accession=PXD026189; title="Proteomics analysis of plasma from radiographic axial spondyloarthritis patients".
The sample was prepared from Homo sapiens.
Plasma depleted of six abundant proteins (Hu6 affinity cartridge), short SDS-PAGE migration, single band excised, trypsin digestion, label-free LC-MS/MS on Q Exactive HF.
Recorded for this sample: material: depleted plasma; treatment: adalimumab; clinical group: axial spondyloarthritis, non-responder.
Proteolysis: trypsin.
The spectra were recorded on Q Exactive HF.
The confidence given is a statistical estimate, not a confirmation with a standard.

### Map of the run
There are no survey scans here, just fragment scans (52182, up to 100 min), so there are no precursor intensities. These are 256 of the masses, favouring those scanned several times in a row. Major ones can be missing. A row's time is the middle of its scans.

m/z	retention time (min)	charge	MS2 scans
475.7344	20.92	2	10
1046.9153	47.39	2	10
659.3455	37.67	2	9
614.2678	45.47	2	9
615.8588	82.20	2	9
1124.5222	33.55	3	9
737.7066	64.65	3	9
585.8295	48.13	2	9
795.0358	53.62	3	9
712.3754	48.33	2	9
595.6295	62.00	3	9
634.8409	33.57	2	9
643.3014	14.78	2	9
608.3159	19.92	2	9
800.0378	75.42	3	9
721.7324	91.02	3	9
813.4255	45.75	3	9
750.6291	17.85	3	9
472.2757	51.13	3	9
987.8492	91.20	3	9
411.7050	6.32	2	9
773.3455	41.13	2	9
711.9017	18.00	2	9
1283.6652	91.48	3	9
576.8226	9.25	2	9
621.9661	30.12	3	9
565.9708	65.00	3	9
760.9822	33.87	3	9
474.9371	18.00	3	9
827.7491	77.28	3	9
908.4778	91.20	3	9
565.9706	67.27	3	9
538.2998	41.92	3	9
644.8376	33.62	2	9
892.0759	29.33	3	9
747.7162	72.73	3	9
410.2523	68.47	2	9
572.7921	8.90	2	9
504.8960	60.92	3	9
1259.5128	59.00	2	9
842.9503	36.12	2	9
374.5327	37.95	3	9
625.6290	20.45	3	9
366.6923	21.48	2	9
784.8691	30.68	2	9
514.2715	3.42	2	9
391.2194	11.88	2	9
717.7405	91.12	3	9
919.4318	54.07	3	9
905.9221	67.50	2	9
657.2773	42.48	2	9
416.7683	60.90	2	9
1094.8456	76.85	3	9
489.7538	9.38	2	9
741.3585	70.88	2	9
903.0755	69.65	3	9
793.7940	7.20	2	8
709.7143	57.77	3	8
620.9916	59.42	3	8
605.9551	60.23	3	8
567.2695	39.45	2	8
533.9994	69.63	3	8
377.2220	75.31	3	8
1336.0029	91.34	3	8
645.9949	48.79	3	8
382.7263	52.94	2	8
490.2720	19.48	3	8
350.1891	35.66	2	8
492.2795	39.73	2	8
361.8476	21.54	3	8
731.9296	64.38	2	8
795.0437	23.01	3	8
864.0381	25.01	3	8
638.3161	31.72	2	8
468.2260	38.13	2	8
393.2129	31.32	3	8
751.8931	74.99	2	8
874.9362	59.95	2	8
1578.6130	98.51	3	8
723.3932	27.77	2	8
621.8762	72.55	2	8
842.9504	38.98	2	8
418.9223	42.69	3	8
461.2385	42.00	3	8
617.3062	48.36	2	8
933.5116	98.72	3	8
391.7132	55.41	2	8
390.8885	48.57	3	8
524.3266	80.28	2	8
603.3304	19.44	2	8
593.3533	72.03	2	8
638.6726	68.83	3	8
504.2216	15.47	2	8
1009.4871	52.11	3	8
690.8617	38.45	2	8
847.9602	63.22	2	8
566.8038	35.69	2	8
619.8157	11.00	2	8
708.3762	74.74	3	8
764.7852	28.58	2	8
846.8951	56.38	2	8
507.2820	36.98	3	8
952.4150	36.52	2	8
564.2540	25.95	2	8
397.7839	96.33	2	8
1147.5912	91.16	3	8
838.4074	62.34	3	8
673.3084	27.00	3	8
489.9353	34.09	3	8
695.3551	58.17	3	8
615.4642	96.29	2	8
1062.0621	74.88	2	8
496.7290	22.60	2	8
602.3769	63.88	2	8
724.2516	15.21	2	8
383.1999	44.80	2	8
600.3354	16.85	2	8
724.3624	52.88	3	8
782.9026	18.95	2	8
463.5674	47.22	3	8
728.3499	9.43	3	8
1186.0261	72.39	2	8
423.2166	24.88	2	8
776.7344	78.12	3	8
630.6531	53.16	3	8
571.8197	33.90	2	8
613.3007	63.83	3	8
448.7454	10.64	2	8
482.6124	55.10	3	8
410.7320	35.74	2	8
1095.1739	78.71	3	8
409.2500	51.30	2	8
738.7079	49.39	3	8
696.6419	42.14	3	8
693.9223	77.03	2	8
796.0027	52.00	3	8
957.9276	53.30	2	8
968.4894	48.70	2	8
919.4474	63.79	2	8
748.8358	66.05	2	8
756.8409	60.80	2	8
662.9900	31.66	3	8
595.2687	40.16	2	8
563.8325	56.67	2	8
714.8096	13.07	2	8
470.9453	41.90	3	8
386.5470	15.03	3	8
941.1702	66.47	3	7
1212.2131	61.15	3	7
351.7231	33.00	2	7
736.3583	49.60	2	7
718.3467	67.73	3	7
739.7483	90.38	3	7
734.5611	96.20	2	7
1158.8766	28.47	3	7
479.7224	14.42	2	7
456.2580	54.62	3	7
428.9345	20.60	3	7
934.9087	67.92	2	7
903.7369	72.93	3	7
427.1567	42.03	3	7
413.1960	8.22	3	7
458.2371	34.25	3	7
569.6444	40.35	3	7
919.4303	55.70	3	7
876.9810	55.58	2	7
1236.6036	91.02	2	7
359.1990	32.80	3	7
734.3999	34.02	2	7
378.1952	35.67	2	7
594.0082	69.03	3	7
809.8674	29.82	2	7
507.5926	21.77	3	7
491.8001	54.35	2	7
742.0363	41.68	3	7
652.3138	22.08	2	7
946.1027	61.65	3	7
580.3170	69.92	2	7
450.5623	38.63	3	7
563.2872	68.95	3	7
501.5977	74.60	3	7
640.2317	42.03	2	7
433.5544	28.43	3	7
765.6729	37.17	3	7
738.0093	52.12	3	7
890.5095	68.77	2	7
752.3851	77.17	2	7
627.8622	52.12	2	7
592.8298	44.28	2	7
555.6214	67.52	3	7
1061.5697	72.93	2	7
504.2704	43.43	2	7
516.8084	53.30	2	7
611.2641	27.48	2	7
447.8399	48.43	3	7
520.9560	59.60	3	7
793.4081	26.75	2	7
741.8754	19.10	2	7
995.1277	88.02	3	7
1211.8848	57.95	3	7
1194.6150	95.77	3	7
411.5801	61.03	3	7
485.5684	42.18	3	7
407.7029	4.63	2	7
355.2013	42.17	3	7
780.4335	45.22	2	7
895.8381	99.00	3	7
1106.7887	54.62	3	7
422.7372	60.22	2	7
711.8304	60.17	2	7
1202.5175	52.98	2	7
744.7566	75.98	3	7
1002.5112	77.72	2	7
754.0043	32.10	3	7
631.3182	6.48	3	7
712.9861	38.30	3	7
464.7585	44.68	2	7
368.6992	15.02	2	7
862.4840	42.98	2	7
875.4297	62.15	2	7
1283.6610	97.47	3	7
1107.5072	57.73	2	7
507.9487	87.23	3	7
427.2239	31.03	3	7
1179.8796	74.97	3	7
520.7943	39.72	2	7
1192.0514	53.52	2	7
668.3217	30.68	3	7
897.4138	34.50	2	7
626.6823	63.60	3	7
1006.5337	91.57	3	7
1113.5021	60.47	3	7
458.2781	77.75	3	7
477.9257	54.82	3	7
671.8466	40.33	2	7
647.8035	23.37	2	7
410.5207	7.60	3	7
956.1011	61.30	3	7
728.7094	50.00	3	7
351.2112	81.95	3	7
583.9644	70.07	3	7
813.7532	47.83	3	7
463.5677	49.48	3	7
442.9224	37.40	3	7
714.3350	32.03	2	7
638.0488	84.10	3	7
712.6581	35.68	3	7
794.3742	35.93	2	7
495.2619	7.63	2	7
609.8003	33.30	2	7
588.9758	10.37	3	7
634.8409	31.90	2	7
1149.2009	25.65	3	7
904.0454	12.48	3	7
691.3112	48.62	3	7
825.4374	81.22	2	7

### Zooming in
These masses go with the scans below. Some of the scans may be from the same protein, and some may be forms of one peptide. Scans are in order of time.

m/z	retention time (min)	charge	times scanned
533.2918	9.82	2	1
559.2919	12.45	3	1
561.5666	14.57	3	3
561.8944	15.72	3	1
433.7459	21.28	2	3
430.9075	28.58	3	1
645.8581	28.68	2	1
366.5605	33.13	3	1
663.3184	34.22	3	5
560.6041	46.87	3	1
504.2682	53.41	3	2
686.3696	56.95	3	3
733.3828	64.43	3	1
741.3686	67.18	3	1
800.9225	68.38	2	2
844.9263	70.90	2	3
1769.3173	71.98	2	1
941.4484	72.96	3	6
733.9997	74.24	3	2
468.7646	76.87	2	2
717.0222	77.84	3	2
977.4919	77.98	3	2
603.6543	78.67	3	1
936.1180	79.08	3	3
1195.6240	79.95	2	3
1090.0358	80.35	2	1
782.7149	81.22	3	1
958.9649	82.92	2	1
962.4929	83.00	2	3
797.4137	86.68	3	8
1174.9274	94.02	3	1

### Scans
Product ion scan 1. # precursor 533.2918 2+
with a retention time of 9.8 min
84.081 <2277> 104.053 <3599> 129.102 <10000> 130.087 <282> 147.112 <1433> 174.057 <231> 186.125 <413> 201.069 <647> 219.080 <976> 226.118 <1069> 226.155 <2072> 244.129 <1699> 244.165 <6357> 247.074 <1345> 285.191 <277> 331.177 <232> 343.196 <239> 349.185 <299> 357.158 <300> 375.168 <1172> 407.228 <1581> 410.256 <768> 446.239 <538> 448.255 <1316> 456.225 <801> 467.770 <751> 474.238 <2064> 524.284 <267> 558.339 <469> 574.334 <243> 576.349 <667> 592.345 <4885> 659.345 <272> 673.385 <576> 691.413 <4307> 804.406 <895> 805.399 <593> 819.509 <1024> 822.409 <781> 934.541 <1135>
Leading candidate: MDKVGKYPK, probability 0.99
Peak identities: 84.081 -> imm K-NH3; 104.053 -> imm M; 129.102 -> y1-H2O; 130.087 -> y1-NH3; 147.112 -> y1; 186.125 -> int. GK; 219.080 -> a2; 226.155 -> y2-H2O; 244.129 -> int. DK; 244.165 -> y2; 247.074 -> b2; 285.191 -> int. KVG; 343.196 -> int. DKV; 349.185 -> int. GKY; 357.158 -> b3-H2O; 375.168 -> b3; 407.228 -> y3; 410.256 -> y7++; 446.239 -> a4; 448.255 -> int. VGKY; 456.225 -> b4-H2O; 467.770 -> y8++; 474.238 -> b4; 524.284 -> p-H2O++; 592.345 -> y5; 691.413 -> y6; 804.406 -> b7-H2O; 819.509 -> y7; 822.409 -> b7; 934.541 -> y8

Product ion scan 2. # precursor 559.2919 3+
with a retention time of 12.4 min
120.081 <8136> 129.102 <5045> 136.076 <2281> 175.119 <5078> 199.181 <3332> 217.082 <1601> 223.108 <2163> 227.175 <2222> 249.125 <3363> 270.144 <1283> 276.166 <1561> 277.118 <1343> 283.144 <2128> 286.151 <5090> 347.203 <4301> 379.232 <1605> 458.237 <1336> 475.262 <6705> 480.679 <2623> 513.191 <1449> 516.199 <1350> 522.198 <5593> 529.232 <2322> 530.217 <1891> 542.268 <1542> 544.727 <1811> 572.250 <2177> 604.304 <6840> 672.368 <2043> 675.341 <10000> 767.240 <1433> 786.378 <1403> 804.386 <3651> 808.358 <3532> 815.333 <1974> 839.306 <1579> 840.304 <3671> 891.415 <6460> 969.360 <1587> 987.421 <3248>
Leading candidate: TK(+57.02)KQELSEAEQATR, probability 0.45 / TKK(+57.02)QELSEAEQATR, probability 0.25 / TKKQE(+57.02)LSEAEQATR, probability 0.05
The peaks do not settle the modification site.
Peak identities for the leading candidate: 175.119 -> y1; 270.144 -> b2-NH3; 276.166 -> y2; 347.203 -> y3; 458.237 -> y4-NH3; 475.262 -> y4; 604.304 -> y5; 672.368 -> b5; 675.341 -> y6; 786.378 -> y7-H2O; 804.386 -> y7; 891.415 -> y8

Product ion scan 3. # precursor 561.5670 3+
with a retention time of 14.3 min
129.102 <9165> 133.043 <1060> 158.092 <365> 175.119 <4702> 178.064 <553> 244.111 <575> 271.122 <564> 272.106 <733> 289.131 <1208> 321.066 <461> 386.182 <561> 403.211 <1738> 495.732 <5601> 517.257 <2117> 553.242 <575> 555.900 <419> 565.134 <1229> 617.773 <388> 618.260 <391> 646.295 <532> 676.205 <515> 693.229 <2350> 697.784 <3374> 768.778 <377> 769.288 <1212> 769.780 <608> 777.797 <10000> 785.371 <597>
Leading candidate: KC(+57.02)C(+57.02)EDGMRENPMR, probability 0.99
Peak identities: 133.043 -> imm C(cam); 158.092 -> y1-NH3; 175.119 -> y1; 271.122 -> b2-H2O; 272.106 -> b2-NH3; 289.131 -> b2; 321.066 -> int. C(+57.02)C(+57.02); 386.182 -> y3-NH3; 403.211 -> y3; 495.732 -> y8++; 517.257 -> y4; 553.242 -> y9++; 555.900 -> p-NH3+++; 565.134 -> int. C(+57.02)C(+57.02)ED; 617.773 -> y10++; 646.295 -> y5; 676.205 -> b5-NH3; 693.229 -> b5; 697.784 -> y11++; 769.288 -> y12-NH3++; 777.797 -> y12++; 785.371 -> y6-NH3

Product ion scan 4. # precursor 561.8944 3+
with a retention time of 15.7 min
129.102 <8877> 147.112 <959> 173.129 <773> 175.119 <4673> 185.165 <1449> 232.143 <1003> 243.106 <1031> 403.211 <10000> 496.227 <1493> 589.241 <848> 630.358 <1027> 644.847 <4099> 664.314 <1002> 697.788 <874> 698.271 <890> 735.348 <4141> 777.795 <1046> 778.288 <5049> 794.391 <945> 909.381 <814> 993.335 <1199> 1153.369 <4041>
Against scan 3, this peptide measures about 0.98 Da heavier. Shared peaks include scan 3's y1 and y3. Shifted by that mass, divided by the ion's charge: scan 3's y8++ to 496.227, y11++ to 698.271, y12++ to 778.288.
Leading candidate: KC(+57.02)C(+57.02)EDGMREN(+0.98)PMR, probability 0.85
Peak identities: 175.119 -> y1; 403.211 -> y3; 496.227 -> y8++; 698.271 -> y11++; 778.288 -> y12++

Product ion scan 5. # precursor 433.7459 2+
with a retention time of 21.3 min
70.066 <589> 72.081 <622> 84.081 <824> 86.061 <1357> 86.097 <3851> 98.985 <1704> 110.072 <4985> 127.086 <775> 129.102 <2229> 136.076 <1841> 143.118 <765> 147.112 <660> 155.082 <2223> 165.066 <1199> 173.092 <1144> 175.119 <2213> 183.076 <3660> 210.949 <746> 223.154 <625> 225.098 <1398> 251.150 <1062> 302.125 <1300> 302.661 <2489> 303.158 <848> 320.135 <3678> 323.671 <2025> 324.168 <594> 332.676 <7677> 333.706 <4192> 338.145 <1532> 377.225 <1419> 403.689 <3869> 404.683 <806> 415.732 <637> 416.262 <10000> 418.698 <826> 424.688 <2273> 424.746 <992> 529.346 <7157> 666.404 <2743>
Leading candidate: (+42.01)-ASHLGLAR, probability 0.90
Peak identities: 86.061 -> a1; 86.097 -> imm L/I; 110.072 -> imm H; 173.092 -> a2; 175.119 -> y1; 183.076 -> b2-H2O; 223.154 -> int. HL-CO; 225.098 -> int. SH; 251.150 -> int. HL; 320.135 -> b3-H2O; 333.706 -> y6++; 338.145 -> b3; 377.225 -> y7++; 416.262 -> y4; 424.746 -> p-H2O++; 529.346 -> y5; 666.404 -> y6

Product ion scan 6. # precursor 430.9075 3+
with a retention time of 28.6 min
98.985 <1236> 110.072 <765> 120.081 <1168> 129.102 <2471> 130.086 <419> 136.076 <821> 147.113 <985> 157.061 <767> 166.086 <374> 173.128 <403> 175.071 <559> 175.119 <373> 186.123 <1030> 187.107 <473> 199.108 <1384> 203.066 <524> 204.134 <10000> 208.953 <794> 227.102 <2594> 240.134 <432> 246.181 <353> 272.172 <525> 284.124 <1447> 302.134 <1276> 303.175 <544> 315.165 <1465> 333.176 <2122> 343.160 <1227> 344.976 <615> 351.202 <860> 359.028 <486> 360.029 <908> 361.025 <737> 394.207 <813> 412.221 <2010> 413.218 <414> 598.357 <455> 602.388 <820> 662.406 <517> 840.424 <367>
Leading candidate: VKDSC(+57.02)VGSLVVK, probability 0.85
Peak identities: 129.102 -> y1-H2O; 130.086 -> y1-NH3; 147.113 -> y1; 173.128 -> y3++; 246.181 -> y2; 412.221 -> b4-H2O; 602.388 -> y6

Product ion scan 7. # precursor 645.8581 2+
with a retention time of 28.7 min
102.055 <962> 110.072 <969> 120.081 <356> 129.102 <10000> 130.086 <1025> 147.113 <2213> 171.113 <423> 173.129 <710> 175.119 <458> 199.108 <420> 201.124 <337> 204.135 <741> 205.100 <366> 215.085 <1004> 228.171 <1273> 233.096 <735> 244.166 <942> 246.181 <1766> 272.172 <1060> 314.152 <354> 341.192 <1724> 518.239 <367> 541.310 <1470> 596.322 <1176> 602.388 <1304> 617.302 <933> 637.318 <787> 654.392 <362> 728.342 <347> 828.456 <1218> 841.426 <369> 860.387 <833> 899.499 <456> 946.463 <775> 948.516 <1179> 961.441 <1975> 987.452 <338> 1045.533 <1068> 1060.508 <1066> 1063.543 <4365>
Same neutral mass as scan 6, in a different charge state and at about the same time. Shared peaks include scan 6's y1, y2 and y6.
Leading candidate: VKDSC(+57.02)VGSLVVK, probability 0.99
Peak identities: 129.102 -> y1-H2O; 130.086 -> y1-NH3; 147.113 -> y1; 228.171 -> b2; 246.181 -> y2; 596.322 -> y11++; 602.388 -> y6; 728.342 -> b7-H2O; 946.463 -> b9; 948.516 -> y9; 1045.533 -> b10; 1063.543 -> y10

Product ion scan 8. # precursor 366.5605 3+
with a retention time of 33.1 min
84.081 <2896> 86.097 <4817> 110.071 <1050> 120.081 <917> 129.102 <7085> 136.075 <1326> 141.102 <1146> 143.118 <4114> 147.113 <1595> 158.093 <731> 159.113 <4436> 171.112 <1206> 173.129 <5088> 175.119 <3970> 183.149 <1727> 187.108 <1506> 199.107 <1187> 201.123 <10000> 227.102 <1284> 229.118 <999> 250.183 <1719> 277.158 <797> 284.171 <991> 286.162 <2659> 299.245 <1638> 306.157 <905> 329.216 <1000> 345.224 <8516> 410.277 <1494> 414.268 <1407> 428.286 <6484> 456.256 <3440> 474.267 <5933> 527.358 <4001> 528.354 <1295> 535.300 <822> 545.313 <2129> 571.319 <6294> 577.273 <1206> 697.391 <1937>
Leading candidate: SLKVVPEGIR, probability 0.99
Peak identities: 84.081 -> imm K-NH3; 86.097 -> imm L/I; 143.118 -> int. GI-CO; 158.093 -> y1-NH3; 171.112 -> int. GI; 173.129 -> a2; 175.119 -> y1; 199.107 -> int. PE-CO; 201.123 -> b2; 227.102 -> int. PE; 277.158 -> y5-H2O++; 286.162 -> y5++; 329.216 -> b3; 345.224 -> y3; 410.277 -> b4-H2O; 428.286 -> b4; 456.256 -> y4-H2O; 474.267 -> y4; 527.358 -> b5; 571.319 -> y5

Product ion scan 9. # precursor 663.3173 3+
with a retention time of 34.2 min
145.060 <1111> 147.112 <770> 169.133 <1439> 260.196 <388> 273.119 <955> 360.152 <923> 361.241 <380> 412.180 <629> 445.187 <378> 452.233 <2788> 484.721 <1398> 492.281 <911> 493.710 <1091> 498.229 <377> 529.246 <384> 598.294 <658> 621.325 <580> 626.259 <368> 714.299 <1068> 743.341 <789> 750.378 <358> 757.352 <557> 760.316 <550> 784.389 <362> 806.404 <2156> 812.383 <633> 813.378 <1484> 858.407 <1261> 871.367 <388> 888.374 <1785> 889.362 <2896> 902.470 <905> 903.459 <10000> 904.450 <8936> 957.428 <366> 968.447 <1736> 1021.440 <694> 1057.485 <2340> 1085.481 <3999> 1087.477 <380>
Leading candidate: SGQSEDRQ(+0.98)PVPGQQ(+0.98)MTLK, probability 0.95
Peak identities: 145.060 -> b2; 147.112 -> y1; 260.196 -> y2; 273.119 -> b3; 360.152 -> b4; 361.241 -> y3; 412.180 -> int. PGQQ(+0.98); 445.187 -> b8++; 452.233 -> y8++; 492.281 -> y4; 493.710 -> b9++; 498.229 -> int. DRQ(+0.98)P; 621.325 -> y5; 750.378 -> y13++; 760.316 -> b7; 806.404 -> y7; 858.407 -> y15++; 889.362 -> b8; 903.459 -> y8; 1057.485 -> a10; 1085.481 -> b10

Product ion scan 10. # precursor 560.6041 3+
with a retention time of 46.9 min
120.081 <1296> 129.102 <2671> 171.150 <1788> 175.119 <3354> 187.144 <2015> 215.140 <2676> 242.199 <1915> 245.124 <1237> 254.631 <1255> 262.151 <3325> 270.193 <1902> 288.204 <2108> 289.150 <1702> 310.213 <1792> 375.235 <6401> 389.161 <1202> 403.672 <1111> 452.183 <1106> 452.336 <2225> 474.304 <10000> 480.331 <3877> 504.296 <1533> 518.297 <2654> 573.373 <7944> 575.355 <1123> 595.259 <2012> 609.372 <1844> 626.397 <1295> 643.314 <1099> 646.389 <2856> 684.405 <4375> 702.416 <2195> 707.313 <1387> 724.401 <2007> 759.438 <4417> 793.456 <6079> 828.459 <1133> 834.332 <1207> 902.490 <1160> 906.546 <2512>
Leading candidate: RIPIEDGSGEVVLSR with an iron(III) ion in place of three protons (+52.911 Da); the site is not settled, probability 0.90
Peak identities: 175.119 -> y1; 242.199 -> a2; 245.124 -> y2-NH3; 262.151 -> y2; 270.193 -> b2; 375.235 -> y3; 389.161 -> b6++; 452.183 -> b8-H2O++; 452.336 -> a4; 474.304 -> y4; 480.331 -> b4; 573.373 -> y5; 684.405 -> y6-H2O; 702.416 -> y6; 759.438 -> y7; 828.459 -> y8-H2O; 834.332 -> b7

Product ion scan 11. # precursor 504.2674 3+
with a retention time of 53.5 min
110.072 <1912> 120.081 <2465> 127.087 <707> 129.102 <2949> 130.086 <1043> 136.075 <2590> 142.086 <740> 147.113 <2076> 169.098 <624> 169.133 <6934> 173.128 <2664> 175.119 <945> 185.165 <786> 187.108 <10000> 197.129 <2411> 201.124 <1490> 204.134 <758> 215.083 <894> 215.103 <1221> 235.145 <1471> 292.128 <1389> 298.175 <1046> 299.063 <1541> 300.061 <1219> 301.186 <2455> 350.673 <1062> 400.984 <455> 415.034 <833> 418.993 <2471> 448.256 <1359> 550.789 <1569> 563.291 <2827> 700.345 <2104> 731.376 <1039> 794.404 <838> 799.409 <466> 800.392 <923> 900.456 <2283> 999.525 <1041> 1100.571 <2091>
Leading candidate: DVPVTVTVHDFPGK, probability 0.99
Peak identities: 110.072 -> imm H; 120.081 -> imm F; 129.102 -> y1-H2O; 130.086 -> y1-NH3; 147.113 -> y1; 169.133 -> int. VP-CO; 173.128 -> int. VT-CO; 187.108 -> a2; 197.129 -> int. VP; 201.124 -> int. VT; 204.134 -> y2; 215.103 -> b2; 298.175 -> int. PVT; 301.186 -> y3; 350.673 -> y6++; 448.256 -> y4; 550.789 -> y10++; 700.345 -> y6; 799.409 -> y7; 900.456 -> y8; 999.525 -> y9; 1100.571 -> y10

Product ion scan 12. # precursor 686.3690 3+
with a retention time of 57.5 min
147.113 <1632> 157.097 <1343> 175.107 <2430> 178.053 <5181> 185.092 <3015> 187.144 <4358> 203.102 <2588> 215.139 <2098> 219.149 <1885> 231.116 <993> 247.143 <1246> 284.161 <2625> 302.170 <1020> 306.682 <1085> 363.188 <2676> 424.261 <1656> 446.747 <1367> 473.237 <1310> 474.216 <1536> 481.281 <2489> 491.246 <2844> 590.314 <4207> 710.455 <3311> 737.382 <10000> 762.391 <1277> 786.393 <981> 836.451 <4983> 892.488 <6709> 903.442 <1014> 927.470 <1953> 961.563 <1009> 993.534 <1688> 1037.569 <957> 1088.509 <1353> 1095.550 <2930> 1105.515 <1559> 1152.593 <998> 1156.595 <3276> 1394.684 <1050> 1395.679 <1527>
Leading candidate: VRVELLHNPAFC(+57.02)SLATTK with an M+1 precursor, probability 0.65
Peak identities: 147.113 -> y1; 175.107 -> y3++; 302.170 -> y6-NH3++; 424.261 -> b7++; 481.281 -> b8++; 710.455 -> b6; 762.391 -> b13++; 961.563 -> b8; 1095.550 -> y10

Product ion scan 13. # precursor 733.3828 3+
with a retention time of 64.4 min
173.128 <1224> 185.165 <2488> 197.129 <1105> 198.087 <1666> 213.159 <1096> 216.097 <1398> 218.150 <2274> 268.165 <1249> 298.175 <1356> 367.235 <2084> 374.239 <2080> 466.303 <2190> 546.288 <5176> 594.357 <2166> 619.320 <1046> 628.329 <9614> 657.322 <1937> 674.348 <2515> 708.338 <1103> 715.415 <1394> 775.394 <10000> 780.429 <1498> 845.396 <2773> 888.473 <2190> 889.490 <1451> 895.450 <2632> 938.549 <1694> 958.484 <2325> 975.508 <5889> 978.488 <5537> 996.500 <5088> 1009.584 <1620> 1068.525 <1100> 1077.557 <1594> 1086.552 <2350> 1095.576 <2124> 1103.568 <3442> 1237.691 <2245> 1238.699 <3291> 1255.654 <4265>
Leading candidate: VPVAVQGEDTVQSLTQGDGVAK, probability 0.95
Peak identities: 197.129 -> b2; 198.087 -> int. QS-H2O; 216.097 -> int. QS; 218.150 -> y2; 268.165 -> int. PVA; 367.235 -> b4; 374.239 -> y4; 466.303 -> b5; 546.288 -> y6; 594.357 -> b6; 657.322 -> y7-NH3; 674.348 -> y7; 775.394 -> y8; 780.429 -> b8; 888.473 -> y9; 895.450 -> b9; 958.484 -> y10-NH3; 975.508 -> y10; 978.488 -> b10-H2O; 996.500 -> b10; 1077.557 -> b11-H2O; 1086.552 -> y11-NH3; 1095.576 -> b11; 1103.568 -> y11

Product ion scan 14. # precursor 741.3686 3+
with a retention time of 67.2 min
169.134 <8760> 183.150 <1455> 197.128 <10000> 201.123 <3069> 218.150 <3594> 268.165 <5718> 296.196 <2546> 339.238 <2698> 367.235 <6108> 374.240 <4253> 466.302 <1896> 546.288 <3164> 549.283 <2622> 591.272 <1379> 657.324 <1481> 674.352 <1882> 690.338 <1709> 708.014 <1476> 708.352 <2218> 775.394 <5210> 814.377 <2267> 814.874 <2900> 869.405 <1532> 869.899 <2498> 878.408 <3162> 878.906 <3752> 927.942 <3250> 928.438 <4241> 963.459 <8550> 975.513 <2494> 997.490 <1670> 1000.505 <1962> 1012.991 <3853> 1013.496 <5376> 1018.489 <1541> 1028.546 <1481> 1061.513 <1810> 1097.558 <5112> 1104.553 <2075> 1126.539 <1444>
Against scan 13, this peptide measures about 23.96 Da heavier. Recurring here: that scan's b4, b5, y2, y4, y6, y7, y8 and y10.
Leading candidate: VPVAVQGEDTVQSLTQGDGVAK, carrying an aluminium ion in place of three protons (+23.958 Da) at an undetermined site, probability 0.90
Peak identities: 169.134 -> a2; 197.128 -> b2; 201.123 -> y2-NH3; 218.150 -> y2; 268.165 -> int. PVA; 296.196 -> b3; 339.238 -> a4; 367.235 -> b4; 374.240 -> y4; 466.302 -> b5; 546.288 -> y6; 657.324 -> y7-NH3; 674.352 -> y7; 775.394 -> y8; 814.874 -> y16++; 869.899 -> y17-H2O++; 878.906 -> y17++; 928.438 -> y18++; 975.513 -> y10; 1013.496 -> y20++

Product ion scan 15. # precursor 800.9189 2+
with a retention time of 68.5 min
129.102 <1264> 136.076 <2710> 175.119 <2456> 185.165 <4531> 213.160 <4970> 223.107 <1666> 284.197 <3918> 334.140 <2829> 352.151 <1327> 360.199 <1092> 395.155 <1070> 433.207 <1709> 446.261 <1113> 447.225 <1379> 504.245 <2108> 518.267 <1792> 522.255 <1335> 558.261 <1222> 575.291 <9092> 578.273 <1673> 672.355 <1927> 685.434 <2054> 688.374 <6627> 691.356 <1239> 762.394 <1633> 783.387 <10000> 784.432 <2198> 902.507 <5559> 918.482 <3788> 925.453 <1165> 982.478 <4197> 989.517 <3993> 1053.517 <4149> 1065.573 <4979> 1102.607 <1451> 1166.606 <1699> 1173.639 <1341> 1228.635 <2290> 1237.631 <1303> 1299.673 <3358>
Leading candidate: YTVAIAGYALAQM(+15.99)GR, probability 0.90
Peak identities: 136.076 -> imm Y; 175.119 -> y1; 284.197 -> int. VAI; 575.291 -> y11-NH3++; 578.273 -> y5; 691.356 -> y6; 762.394 -> y7; 918.482 -> y9-CH4SO; 925.453 -> y8; 982.478 -> y9; 989.517 -> y10-CH4SO; 1053.517 -> y10; 1102.607 -> y11-CH4SO; 1166.606 -> y11; 1173.639 -> y12-CH4SO; 1237.631 -> y12

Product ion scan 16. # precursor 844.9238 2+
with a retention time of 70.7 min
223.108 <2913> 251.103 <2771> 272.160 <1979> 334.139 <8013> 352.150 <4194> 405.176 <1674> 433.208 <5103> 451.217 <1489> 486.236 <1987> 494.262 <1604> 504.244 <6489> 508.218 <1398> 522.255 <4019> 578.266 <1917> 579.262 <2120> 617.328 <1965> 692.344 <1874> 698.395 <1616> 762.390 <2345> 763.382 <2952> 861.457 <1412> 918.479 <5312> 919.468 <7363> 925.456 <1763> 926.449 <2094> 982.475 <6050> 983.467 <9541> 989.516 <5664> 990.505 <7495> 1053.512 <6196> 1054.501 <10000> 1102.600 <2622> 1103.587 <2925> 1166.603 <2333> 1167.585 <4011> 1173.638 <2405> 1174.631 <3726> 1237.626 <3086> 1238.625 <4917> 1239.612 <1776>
Leading candidate: SYTVAIAGYALAQ(+0.98)M(+15.99)GR, probability 0.95
Peak identities: 223.108 -> a2; 251.103 -> b2; 272.160 -> int. TVA; 334.139 -> b3-H2O; 352.150 -> b3; 433.208 -> b4-H2O; 451.217 -> b4; 494.262 -> a5; 504.244 -> b5-H2O; 508.218 -> y4; 522.255 -> b5; 579.262 -> y5; 617.328 -> b6-H2O; 692.344 -> y6; 763.382 -> y7; 919.468 -> y9-CH4SO; 926.449 -> b9; 983.467 -> y9; 990.505 -> y10-CH4SO; 1054.501 -> y10; 1103.587 -> y11-CH4SO; 1167.585 -> y11; 1174.631 -> y12-CH4SO; 1238.625 -> y12

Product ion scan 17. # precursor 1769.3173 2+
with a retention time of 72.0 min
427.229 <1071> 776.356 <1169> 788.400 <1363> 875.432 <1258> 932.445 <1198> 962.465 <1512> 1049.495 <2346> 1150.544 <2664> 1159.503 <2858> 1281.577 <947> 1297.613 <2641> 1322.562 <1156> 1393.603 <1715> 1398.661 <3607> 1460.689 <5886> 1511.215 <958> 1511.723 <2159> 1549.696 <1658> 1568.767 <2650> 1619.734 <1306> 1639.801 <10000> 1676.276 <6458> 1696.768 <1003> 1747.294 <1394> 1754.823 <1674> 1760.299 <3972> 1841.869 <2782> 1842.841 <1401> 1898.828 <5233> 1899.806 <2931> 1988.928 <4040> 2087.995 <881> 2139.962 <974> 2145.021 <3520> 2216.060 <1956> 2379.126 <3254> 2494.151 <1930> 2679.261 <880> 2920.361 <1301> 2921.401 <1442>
Leading candidate: ADIGC(+57.02)TPGSGKDYAGVFSDAGLTFTSSSGQQTAQR, probability 0.99
Peak identities: 427.229 -> int. PGSGK; 788.400 -> y7; 875.432 -> y8; 962.465 -> y9; 1049.495 -> y10; 1150.544 -> y11; 1159.503 -> b12; 1297.613 -> y12; 1322.562 -> b13; 1393.603 -> b14; 1398.661 -> y13; 1460.689 -> y29++; 1511.215 -> y30++; 1511.723 -> y30++ iso1; 1549.696 -> b16; 1568.767 -> y15; 1619.734 -> y32++; 1639.801 -> y16; 1676.276 -> y33++; 1696.768 -> b17; 1754.823 -> y17; 1760.299 -> p-H2O++; 1841.869 -> y18; 1898.828 -> b19; 1988.928 -> y19; 2087.995 -> y20; 2139.962 -> b22; 2145.021 -> y21; 2216.060 -> y22; 2379.126 -> y23; 2494.151 -> y24; 2679.261 -> y26; 2920.361 -> y29

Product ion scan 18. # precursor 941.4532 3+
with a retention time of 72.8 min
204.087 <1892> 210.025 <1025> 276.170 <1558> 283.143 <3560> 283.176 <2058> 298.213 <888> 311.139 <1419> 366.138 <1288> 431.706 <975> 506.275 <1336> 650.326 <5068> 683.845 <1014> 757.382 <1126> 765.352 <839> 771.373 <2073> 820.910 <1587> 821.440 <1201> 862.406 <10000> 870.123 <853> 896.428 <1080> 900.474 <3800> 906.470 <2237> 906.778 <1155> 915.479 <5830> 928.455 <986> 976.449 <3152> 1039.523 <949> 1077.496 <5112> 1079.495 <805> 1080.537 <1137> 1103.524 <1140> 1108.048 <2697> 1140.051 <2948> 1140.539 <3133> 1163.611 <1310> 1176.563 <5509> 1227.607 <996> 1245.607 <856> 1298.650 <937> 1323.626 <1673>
Leading candidate: YFK(+57.02)PGMPFDLM(+15.99)VFVTNPDGSPAYR, probability 0.15 / YFK(+57.02)PGM(+15.99)PFDLMVFVTNPDGSPAYR, probability 0.10 / YFKPGM(+57.02)PFDLM(+15.99)VFVTNPDGSPAYR, probability 0.10
The peaks do not settle the modification site.
Peak identities for the leading candidate: 283.143 -> a2; 283.176 -> int. K(+57.02)P; 311.139 -> b2; 431.706 -> y8++; 506.275 -> y4; 650.326 -> b5; 765.352 -> y7; 862.406 -> y8; 976.449 -> y9; 1077.496 -> y10; 1176.563 -> y11; 1323.626 -> y12

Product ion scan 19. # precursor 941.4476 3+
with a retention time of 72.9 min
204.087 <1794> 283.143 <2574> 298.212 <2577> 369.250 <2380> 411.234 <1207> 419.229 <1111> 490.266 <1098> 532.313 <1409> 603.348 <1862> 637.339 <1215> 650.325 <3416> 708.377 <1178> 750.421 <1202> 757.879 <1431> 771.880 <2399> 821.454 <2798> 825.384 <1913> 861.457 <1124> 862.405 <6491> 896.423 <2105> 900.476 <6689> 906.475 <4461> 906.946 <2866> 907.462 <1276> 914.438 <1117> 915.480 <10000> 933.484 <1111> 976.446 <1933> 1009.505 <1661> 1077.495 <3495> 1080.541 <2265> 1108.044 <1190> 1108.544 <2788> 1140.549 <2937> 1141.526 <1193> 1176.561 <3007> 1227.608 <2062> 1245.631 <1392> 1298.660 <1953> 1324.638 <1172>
Leading candidate: YFK(+57.02)PGMPFDLM(+15.99)VFVTNPDGSPAYR, probability 0.15 / YFK(+57.02)PGM(+15.99)PFDLMVFVTNPDGSPAYR, probability 0.10 / YFKPGM(+57.02)PFDLM(+15.99)VFVTNPDGSPAYR, probability 0.10
The peaks do not settle the modification site.
Peak identities for the leading candidate: 283.143 -> a2; 650.325 -> b5; 862.405 -> y8; 976.446 -> y9; 1077.495 -> y10; 1176.561 -> y11

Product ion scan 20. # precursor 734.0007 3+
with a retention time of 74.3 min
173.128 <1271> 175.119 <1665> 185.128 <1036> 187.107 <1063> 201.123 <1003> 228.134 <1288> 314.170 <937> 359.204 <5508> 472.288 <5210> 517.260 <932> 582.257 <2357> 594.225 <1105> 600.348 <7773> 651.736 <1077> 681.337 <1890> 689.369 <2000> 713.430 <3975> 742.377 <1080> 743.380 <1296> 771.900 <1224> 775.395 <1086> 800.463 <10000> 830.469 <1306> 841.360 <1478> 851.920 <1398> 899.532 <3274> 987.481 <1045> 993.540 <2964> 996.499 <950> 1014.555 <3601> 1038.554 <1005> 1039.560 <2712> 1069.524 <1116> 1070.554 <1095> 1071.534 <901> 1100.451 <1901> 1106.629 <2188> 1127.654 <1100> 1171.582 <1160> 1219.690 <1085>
Leading candidate: DAPDHQELNLDVSLQLPSR with an iron(III) ion in place of three protons (+52.911 Da); the site is not settled, probability 0.90
Peak identities: 173.128 -> int. SL-CO; 175.119 -> y1; 187.107 -> int. VS; 201.123 -> int. SL; 228.134 -> y4-NH3++; 359.204 -> y3; 472.288 -> y4; 600.348 -> y5; 713.430 -> y6; 800.463 -> y7; 899.532 -> y8; 1014.555 -> y9

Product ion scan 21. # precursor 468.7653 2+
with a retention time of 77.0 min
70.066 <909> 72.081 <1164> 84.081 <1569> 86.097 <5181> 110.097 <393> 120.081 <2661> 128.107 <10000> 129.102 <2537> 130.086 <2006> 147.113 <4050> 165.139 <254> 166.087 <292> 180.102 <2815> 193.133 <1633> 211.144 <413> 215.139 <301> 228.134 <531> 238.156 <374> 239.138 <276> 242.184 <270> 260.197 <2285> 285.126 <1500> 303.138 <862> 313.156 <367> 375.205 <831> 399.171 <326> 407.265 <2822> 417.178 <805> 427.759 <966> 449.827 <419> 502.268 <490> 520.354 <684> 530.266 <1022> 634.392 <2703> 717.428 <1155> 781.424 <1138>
Leading candidate: (+42.01)-LM(+15.99)NIFLK, probability 0.90
Peak identities: 84.081 -> imm K-NH3; 86.097 -> imm L/I; 120.081 -> imm F; 128.107 -> a1; 129.102 -> y1-H2O; 130.086 -> y1-NH3; 147.113 -> y1; 228.134 -> int. NI; 239.138 -> b2-CH4SO; 242.184 -> y2-H2O; 260.197 -> y2; 285.126 -> b2-H2O; 303.138 -> b2; 375.205 -> int. NIF; 399.171 -> b3-H2O; 407.265 -> y3; 417.178 -> b3; 502.268 -> a4; 520.354 -> y4; 530.266 -> b4; 634.392 -> y5; 717.428 -> y6-CH4SO; 781.424 -> y6

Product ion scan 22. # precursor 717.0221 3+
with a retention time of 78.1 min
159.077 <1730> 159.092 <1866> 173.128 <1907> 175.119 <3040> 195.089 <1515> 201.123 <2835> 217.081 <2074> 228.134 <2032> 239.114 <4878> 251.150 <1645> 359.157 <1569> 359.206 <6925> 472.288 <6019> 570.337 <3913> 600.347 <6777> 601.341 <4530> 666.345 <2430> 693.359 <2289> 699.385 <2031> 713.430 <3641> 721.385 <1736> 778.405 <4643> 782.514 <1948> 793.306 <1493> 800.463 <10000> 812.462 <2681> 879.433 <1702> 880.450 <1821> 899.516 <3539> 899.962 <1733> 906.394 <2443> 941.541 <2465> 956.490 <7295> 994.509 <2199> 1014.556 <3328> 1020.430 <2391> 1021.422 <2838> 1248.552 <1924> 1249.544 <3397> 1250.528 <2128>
Leading candidate: DAPDHQELN(+0.98)LDVSLQLPSR with an M+1 precursor, probability 0.90
Peak identities: 159.077 -> a2; 173.128 -> int. SL-CO; 175.119 -> y1; 201.123 -> int. SL; 228.134 -> y4-NH3++; 359.206 -> y3; 472.288 -> y4; 600.347 -> y5; 713.430 -> y6; 793.306 -> b7; 800.463 -> y7; 906.394 -> b8; 1014.556 -> y9; 1021.422 -> b9

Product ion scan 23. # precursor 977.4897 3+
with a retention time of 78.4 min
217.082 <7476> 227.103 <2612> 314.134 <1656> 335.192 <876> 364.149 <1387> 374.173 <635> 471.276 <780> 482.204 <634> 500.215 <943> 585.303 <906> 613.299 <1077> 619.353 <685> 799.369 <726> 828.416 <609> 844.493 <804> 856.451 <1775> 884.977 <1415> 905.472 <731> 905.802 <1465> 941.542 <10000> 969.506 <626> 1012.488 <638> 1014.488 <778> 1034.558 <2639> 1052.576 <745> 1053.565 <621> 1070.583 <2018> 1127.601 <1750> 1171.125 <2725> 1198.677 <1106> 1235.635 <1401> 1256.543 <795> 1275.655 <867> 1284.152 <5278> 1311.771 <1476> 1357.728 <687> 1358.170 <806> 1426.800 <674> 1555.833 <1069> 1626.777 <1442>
Leading candidate: SEFPESWLWNVEDLKEPPKNGISTK, probability 0.99
Peak identities: 217.082 -> b2; 227.103 -> int. PE; 314.134 -> int. PES; 335.192 -> y3; 364.149 -> b3; 374.173 -> int. EFP; 471.276 -> y9++; 500.215 -> int. PESW; 613.299 -> int. PESWL; 844.493 -> y8; 884.977 -> y16++; 905.472 -> y23+++; 905.802 -> y23+++ iso1; 941.542 -> y9; 969.506 -> y17-NH3++; 1034.558 -> y18++; 1052.576 -> y10-H2O; 1053.565 -> y10-NH3; 1070.583 -> y10; 1127.601 -> y19++; 1171.125 -> y20++; 1198.677 -> y11; 1235.635 -> y21++; 1275.655 -> y22-NH3++; 1284.152 -> y22++; 1311.771 -> y12; 1426.800 -> y13; 1555.833 -> y14

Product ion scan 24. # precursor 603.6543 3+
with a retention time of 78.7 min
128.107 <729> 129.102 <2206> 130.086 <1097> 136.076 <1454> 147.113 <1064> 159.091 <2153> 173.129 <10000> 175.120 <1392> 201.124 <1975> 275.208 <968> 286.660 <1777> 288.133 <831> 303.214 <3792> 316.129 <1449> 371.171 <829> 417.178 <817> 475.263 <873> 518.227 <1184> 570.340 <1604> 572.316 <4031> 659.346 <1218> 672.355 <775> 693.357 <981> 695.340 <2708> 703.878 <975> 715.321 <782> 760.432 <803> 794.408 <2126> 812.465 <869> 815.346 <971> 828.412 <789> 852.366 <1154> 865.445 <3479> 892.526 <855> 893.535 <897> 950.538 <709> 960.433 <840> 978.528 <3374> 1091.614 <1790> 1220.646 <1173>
Leading candidate: SITTWEILAVSMSDKK, probability 0.99
Peak identities: 129.102 -> y1-H2O; 130.086 -> y1-NH3; 147.113 -> y1; 159.091 -> imm W; 173.129 -> a2; 201.124 -> b2; 275.208 -> y2; 288.133 -> int. TW; 316.129 -> int. WE; 417.178 -> int. TWE; 518.227 -> int. TTWE; 695.340 -> y6; 703.878 -> y12++; 794.408 -> y7; 865.445 -> y8; 978.528 -> y9; 1091.614 -> y10; 1220.646 -> y11

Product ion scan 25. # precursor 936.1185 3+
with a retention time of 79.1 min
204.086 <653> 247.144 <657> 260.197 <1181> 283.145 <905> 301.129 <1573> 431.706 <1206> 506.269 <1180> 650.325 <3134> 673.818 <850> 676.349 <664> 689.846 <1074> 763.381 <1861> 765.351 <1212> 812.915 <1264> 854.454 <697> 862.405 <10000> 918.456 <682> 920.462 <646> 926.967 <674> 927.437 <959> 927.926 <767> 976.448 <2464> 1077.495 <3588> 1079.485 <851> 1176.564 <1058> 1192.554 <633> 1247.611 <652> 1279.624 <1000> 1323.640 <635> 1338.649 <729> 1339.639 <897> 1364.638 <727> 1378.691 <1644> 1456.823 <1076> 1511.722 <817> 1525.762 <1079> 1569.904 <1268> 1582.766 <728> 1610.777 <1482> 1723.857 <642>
Leading candidate: YFKPGMPFDLM(+57.02)VFVTNPDGSPAYR, probability 0.15 / YFK(+57.02)PGMPFDLMVFVTNPDGSPAYR, probability 0.15 / YFKPGM(+57.02)PFDLMVFVTNPDGSPAYR, probability 0.05
The peaks do not settle the modification site.
Peak identities for the leading candidate: 247.144 -> int. VF; 283.145 -> a2; 431.706 -> y8++; 506.269 -> y4; 650.325 -> y6; 765.351 -> y7; 862.405 -> y8; 976.448 -> y9; 1077.495 -> y10; 1176.564 -> y11; 1323.640 -> y12; 1723.857 -> y15

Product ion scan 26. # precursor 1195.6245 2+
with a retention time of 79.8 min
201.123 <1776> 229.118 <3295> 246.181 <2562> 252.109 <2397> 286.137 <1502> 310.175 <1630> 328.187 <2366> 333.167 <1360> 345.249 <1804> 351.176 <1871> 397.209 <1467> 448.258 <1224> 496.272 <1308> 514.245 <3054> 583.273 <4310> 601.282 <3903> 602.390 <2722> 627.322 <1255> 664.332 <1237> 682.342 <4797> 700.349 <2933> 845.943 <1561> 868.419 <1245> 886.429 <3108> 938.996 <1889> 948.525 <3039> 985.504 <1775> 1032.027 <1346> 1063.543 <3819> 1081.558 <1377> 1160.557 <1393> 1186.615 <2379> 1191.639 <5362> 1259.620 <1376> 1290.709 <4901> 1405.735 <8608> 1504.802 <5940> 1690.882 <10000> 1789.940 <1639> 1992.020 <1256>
Relative to scan 7, the neutral mass is about 1099.53 Da heavier. Shared peaks include scan 7's y2, y6, y9 and y10.
Leading candidate: EVVADSVWVDVKDSC(+57.02)VGSLVVK, probability 0.90
Peak identities: 201.123 -> a2; 229.118 -> b2; 246.181 -> y2; 286.137 -> int. VAD; 310.175 -> b3-H2O; 328.187 -> b3; 345.249 -> y3; 514.245 -> b5; 583.273 -> b6-H2O; 601.282 -> b6; 602.390 -> y6; 682.342 -> b7-H2O; 700.349 -> b7; 845.943 -> y15++; 868.419 -> b8-H2O; 886.429 -> b8; 938.996 -> y17++; 948.525 -> y9; 985.504 -> b9; 1032.027 -> y19++; 1063.543 -> y10; 1081.558 -> y20++; 1186.615 -> p-H2O++; 1191.639 -> y11; 1290.709 -> y12; 1405.735 -> y13; 1504.802 -> y14; 1690.882 -> y15; 1789.940 -> y16; 1992.020 -> y18

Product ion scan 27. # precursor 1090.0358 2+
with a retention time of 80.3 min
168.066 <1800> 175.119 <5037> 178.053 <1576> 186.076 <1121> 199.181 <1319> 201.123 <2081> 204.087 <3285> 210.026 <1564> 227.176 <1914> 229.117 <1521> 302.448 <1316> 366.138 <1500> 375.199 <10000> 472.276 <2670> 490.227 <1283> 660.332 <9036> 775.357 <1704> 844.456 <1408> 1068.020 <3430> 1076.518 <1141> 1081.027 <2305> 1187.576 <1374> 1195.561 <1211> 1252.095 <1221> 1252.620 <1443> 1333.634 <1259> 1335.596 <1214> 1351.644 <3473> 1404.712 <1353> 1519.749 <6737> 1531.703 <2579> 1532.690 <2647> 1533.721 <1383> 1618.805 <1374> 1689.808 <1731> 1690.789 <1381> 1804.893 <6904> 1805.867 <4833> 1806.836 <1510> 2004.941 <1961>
Leading candidate: none found

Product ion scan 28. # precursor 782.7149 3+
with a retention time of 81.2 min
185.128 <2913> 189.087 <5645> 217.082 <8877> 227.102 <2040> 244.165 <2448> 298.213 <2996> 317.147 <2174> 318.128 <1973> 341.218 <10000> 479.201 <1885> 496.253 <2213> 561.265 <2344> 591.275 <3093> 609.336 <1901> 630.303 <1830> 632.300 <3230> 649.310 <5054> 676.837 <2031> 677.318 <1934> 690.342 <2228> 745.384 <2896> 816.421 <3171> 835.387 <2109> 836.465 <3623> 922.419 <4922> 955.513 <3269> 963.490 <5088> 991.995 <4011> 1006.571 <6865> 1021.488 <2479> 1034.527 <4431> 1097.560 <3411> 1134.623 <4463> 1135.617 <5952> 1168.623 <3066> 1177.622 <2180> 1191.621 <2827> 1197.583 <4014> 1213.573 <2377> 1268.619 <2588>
Leading candidate: SEFPESWLW(+15.99)NVEDLKEPPK, probability 0.20 / SEFPESW(+15.99)LWNVEDLKEPPK, probability 0.15
The peaks do not settle the modification site.
Peak identities for the leading candidate: 189.087 -> a2; 217.082 -> b2; 244.165 -> y2; 341.218 -> y3; 955.513 -> y8; 991.995 -> y16++; 1168.623 -> y10

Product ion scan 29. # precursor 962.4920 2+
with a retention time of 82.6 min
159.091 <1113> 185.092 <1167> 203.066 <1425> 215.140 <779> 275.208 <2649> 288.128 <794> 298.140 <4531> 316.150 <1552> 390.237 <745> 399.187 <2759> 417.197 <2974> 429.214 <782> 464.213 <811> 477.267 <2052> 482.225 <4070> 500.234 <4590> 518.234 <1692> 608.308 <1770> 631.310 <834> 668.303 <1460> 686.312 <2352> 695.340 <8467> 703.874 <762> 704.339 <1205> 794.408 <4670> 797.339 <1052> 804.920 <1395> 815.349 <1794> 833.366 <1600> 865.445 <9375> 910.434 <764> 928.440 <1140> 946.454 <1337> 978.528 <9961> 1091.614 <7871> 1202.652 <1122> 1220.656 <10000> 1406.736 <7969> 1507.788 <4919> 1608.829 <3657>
Compared with scan 24, this peptide measures about 115.03 Da heavier. Shared peaks include scan 24's y2, y6, y7, y8, y9, y10, y11 and y12++. Shifted by that mass: that scan's b2 to 316.150 (b3 here).
Leading candidate: DSITTWEILAVSMSDKK, probability 0.99
Peak identities: 159.091 -> imm W; 203.066 -> b2; 215.140 -> int. IT; 275.208 -> y2; 298.140 -> b3-H2O; 316.150 -> b3; 390.237 -> y3; 399.187 -> b4-H2O; 417.197 -> b4; 429.214 -> int. WEI; 477.267 -> y4; 500.234 -> b5-H2O; 608.308 -> y5; 686.312 -> b6-H2O; 695.340 -> y6; 703.874 -> y12++; 794.408 -> y7; 804.920 -> y14++; 833.366 -> b7; 865.445 -> y8; 928.440 -> b8-H2O; 946.454 -> b8; 978.528 -> y9; 1091.614 -> y10; 1202.652 -> y11-H2O; 1220.656 -> y11; 1406.736 -> y12; 1507.788 -> y13; 1608.829 -> y14

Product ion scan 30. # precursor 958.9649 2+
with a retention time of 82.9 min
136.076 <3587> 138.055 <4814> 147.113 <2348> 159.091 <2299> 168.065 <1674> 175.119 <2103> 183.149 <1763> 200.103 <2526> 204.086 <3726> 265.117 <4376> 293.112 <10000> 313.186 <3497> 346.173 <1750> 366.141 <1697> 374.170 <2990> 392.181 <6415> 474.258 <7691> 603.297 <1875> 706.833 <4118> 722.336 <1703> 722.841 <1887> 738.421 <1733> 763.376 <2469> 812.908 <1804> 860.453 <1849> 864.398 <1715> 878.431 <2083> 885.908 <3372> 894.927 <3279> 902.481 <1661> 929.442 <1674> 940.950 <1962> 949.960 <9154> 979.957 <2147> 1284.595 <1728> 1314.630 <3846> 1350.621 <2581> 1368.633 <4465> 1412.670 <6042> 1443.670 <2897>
Leading candidate: EYVLPSFEVIVEPTEK and a calcium ion in place of two protons (+37.947 Da), position not fixed by the fragments, probability 0.40
Peak identities: 136.076 -> imm Y; 147.113 -> y1; 265.117 -> a2; 293.112 -> b2; 374.170 -> b3-H2O; 392.181 -> b3; 474.258 -> y4; 603.297 -> y5; 706.833 -> y12++; 763.376 -> y13++; 812.908 -> y14++; 949.960 -> p-H2O++; 1314.630 -> b11; 1412.670 -> y12; 1443.670 -> b12

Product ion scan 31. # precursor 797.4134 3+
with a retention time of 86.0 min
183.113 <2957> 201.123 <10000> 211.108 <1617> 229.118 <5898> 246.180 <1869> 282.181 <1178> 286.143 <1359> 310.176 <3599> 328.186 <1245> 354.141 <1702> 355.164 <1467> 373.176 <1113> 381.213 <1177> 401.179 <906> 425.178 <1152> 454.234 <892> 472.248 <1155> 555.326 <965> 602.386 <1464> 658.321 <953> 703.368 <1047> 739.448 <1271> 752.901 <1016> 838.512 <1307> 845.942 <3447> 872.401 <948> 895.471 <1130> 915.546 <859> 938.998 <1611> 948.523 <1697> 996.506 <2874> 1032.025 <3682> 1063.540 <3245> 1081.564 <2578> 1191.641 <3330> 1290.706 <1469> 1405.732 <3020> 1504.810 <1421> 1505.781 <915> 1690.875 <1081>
Same neutral mass as scan 26, at another charge, but 6 min later. Shared peaks include that scan's y12, y13, y14, y15, y15++, y17++, y19++ and y20++.
Leading candidate: EVVADSVWVDVKDSC(+57.02)VGSLVVK, probability 0.99
Peak identities: 201.123 -> a2; 211.108 -> b2-H2O; 229.118 -> b2; 246.180 -> y2; 310.176 -> b3-H2O; 328.186 -> b3; 381.213 -> b4-H2O; 401.179 -> int. WVD; 602.386 -> y6; 703.368 -> y13++; 752.901 -> y14++; 845.942 -> y15++; 895.471 -> y16++; 938.998 -> y17++; 948.523 -> y9; 996.506 -> y18++; 1032.025 -> y19++; 1063.540 -> y10; 1081.564 -> y20++; 1191.641 -> y11; 1290.706 -> y12; 1405.732 -> y13; 1504.810 -> y14; 1690.875 -> y15

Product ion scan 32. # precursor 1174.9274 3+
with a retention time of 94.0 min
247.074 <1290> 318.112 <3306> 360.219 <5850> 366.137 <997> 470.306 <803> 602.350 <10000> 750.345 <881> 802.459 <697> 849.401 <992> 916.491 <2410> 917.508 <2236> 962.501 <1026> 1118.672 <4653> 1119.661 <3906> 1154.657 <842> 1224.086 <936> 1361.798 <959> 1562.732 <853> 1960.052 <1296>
Leading candidate: DMALTAFVLISLQEAKDIC(+57.02)EEQVN(+0.98)SLPGSITK with an M+1 precursor, probability 0.80
Peak identities: 247.074 -> b2; 318.112 -> b3; 602.350 -> y6; 750.345 -> b7; 802.459 -> y8; 849.401 -> b8; 917.508 -> y9; 962.501 -> b9; 1224.086 -> y22++; 1562.732 -> y14; 1960.052 -> b18

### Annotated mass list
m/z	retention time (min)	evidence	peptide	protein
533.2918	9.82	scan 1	MDKVGKYPK	C3
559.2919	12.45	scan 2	TK(+57.02)KQELSEAEQATR (only a guess)	C3, if the peptide is right
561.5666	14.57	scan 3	KC(+57.02)C(+57.02)EDGMRENPMR	C3
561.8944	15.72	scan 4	KC(+57.02)C(+57.02)EDGMREN(+0.98)PMR	C3
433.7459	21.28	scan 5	(+42.01)-ASHLGLAR	C3
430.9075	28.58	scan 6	VKDSC(+57.02)VGSLVVK	C3
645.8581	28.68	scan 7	VKDSC(+57.02)VGSLVVK	C3
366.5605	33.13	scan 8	SLKVVPEGIR	C3
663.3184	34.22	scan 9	SGQSEDRQ(+0.98)PVPGQQ(+0.98)MTLK	C3
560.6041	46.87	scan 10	RIPIEDGSGEVVLSR, carrying an iron(III) ion in place of three protons (+52.911 Da) at an undetermined site	C3
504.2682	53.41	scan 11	DVPVTVTVHDFPGK	C3
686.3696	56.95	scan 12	VRVELLHNPAFC(+57.02)SLATTK with an M+1 precursor (uncertain)	C3, if the peptide is right
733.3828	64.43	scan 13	VPVAVQGEDTVQSLTQGDGVAK	C3
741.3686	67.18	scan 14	VPVAVQGEDTVQSLTQGDGVAK, carrying an aluminium ion in place of three protons (+23.958 Da) at an undetermined site	C3
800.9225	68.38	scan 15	YTVAIAGYALAQM(+15.99)GR	C3
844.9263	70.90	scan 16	SYTVAIAGYALAQ(+0.98)M(+15.99)GR	C3
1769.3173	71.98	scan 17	ADIGC(+57.02)TPGSGKDYAGVFSDAGLTFTSSSGQQTAQR	C3
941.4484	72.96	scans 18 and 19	YFK(+57.02)PGMPFDLM(+15.99)VFVTNPDGSPAYR (only a guess)	C3, if the peptide is right
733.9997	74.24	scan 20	DAPDHQELNLDVSLQLPSR with an iron(III) ion in place of three protons (+52.911 Da) (unlocalised)	C3
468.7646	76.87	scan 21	(+42.01)-LM(+15.99)NIFLK	C3
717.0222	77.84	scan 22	DAPDHQELN(+0.98)LDVSLQLPSR with an M+1 precursor	C3
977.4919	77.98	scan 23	SEFPESWLWNVEDLKEPPKNGISTK	C3
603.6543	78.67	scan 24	SITTWEILAVSMSDKK	C3
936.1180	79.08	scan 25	YFKPGMPFDLM(+57.02)VFVTNPDGSPAYR (only a guess)	C3, if the peptide is right
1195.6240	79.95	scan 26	EVVADSVWVDVKDSC(+57.02)VGSLVVK	C3
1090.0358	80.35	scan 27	unlabelled	-
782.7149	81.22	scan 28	SEFPESWLW(+15.99)NVEDLKEPPK (only a guess)	C3, if the peptide is right
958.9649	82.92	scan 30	EYVLPSFEVIVEPTEK and a calcium ion in place of two protons (+37.947 Da), position not fixed by the fragments (only a guess)	C3, if the peptide is right
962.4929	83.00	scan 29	DSITTWEILAVSMSDKK	C3
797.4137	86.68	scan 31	EVVADSVWVDVKDSC(+57.02)VGSLVVK	C3
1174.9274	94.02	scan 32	DMALTAFVLISLQEAKDIC(+57.02)EEQVN(+0.98)SLPGSITK with an M+1 precursor (uncertain)	C3, if the peptide is right

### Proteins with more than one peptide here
- Scans 1, 3, 4, 5, 6, 7, 8, 9, 10, 11, 13, 14, 15, 16, 17, 20, 21, 22, 23, 24, 26, 29 and 31: 18 peptides of Complement C3 (C3, P01024). These scans cover residues 52-65, 290-304, 387-408, 545-584, 623-657, 680-688, 692-704, 741-748, 765-813, 928-937, 1186-1201 and 1285-1303 of its 1663 residues. Scans 2, 12, 18, 19, 25, 28, 30 and 32 may belong here too.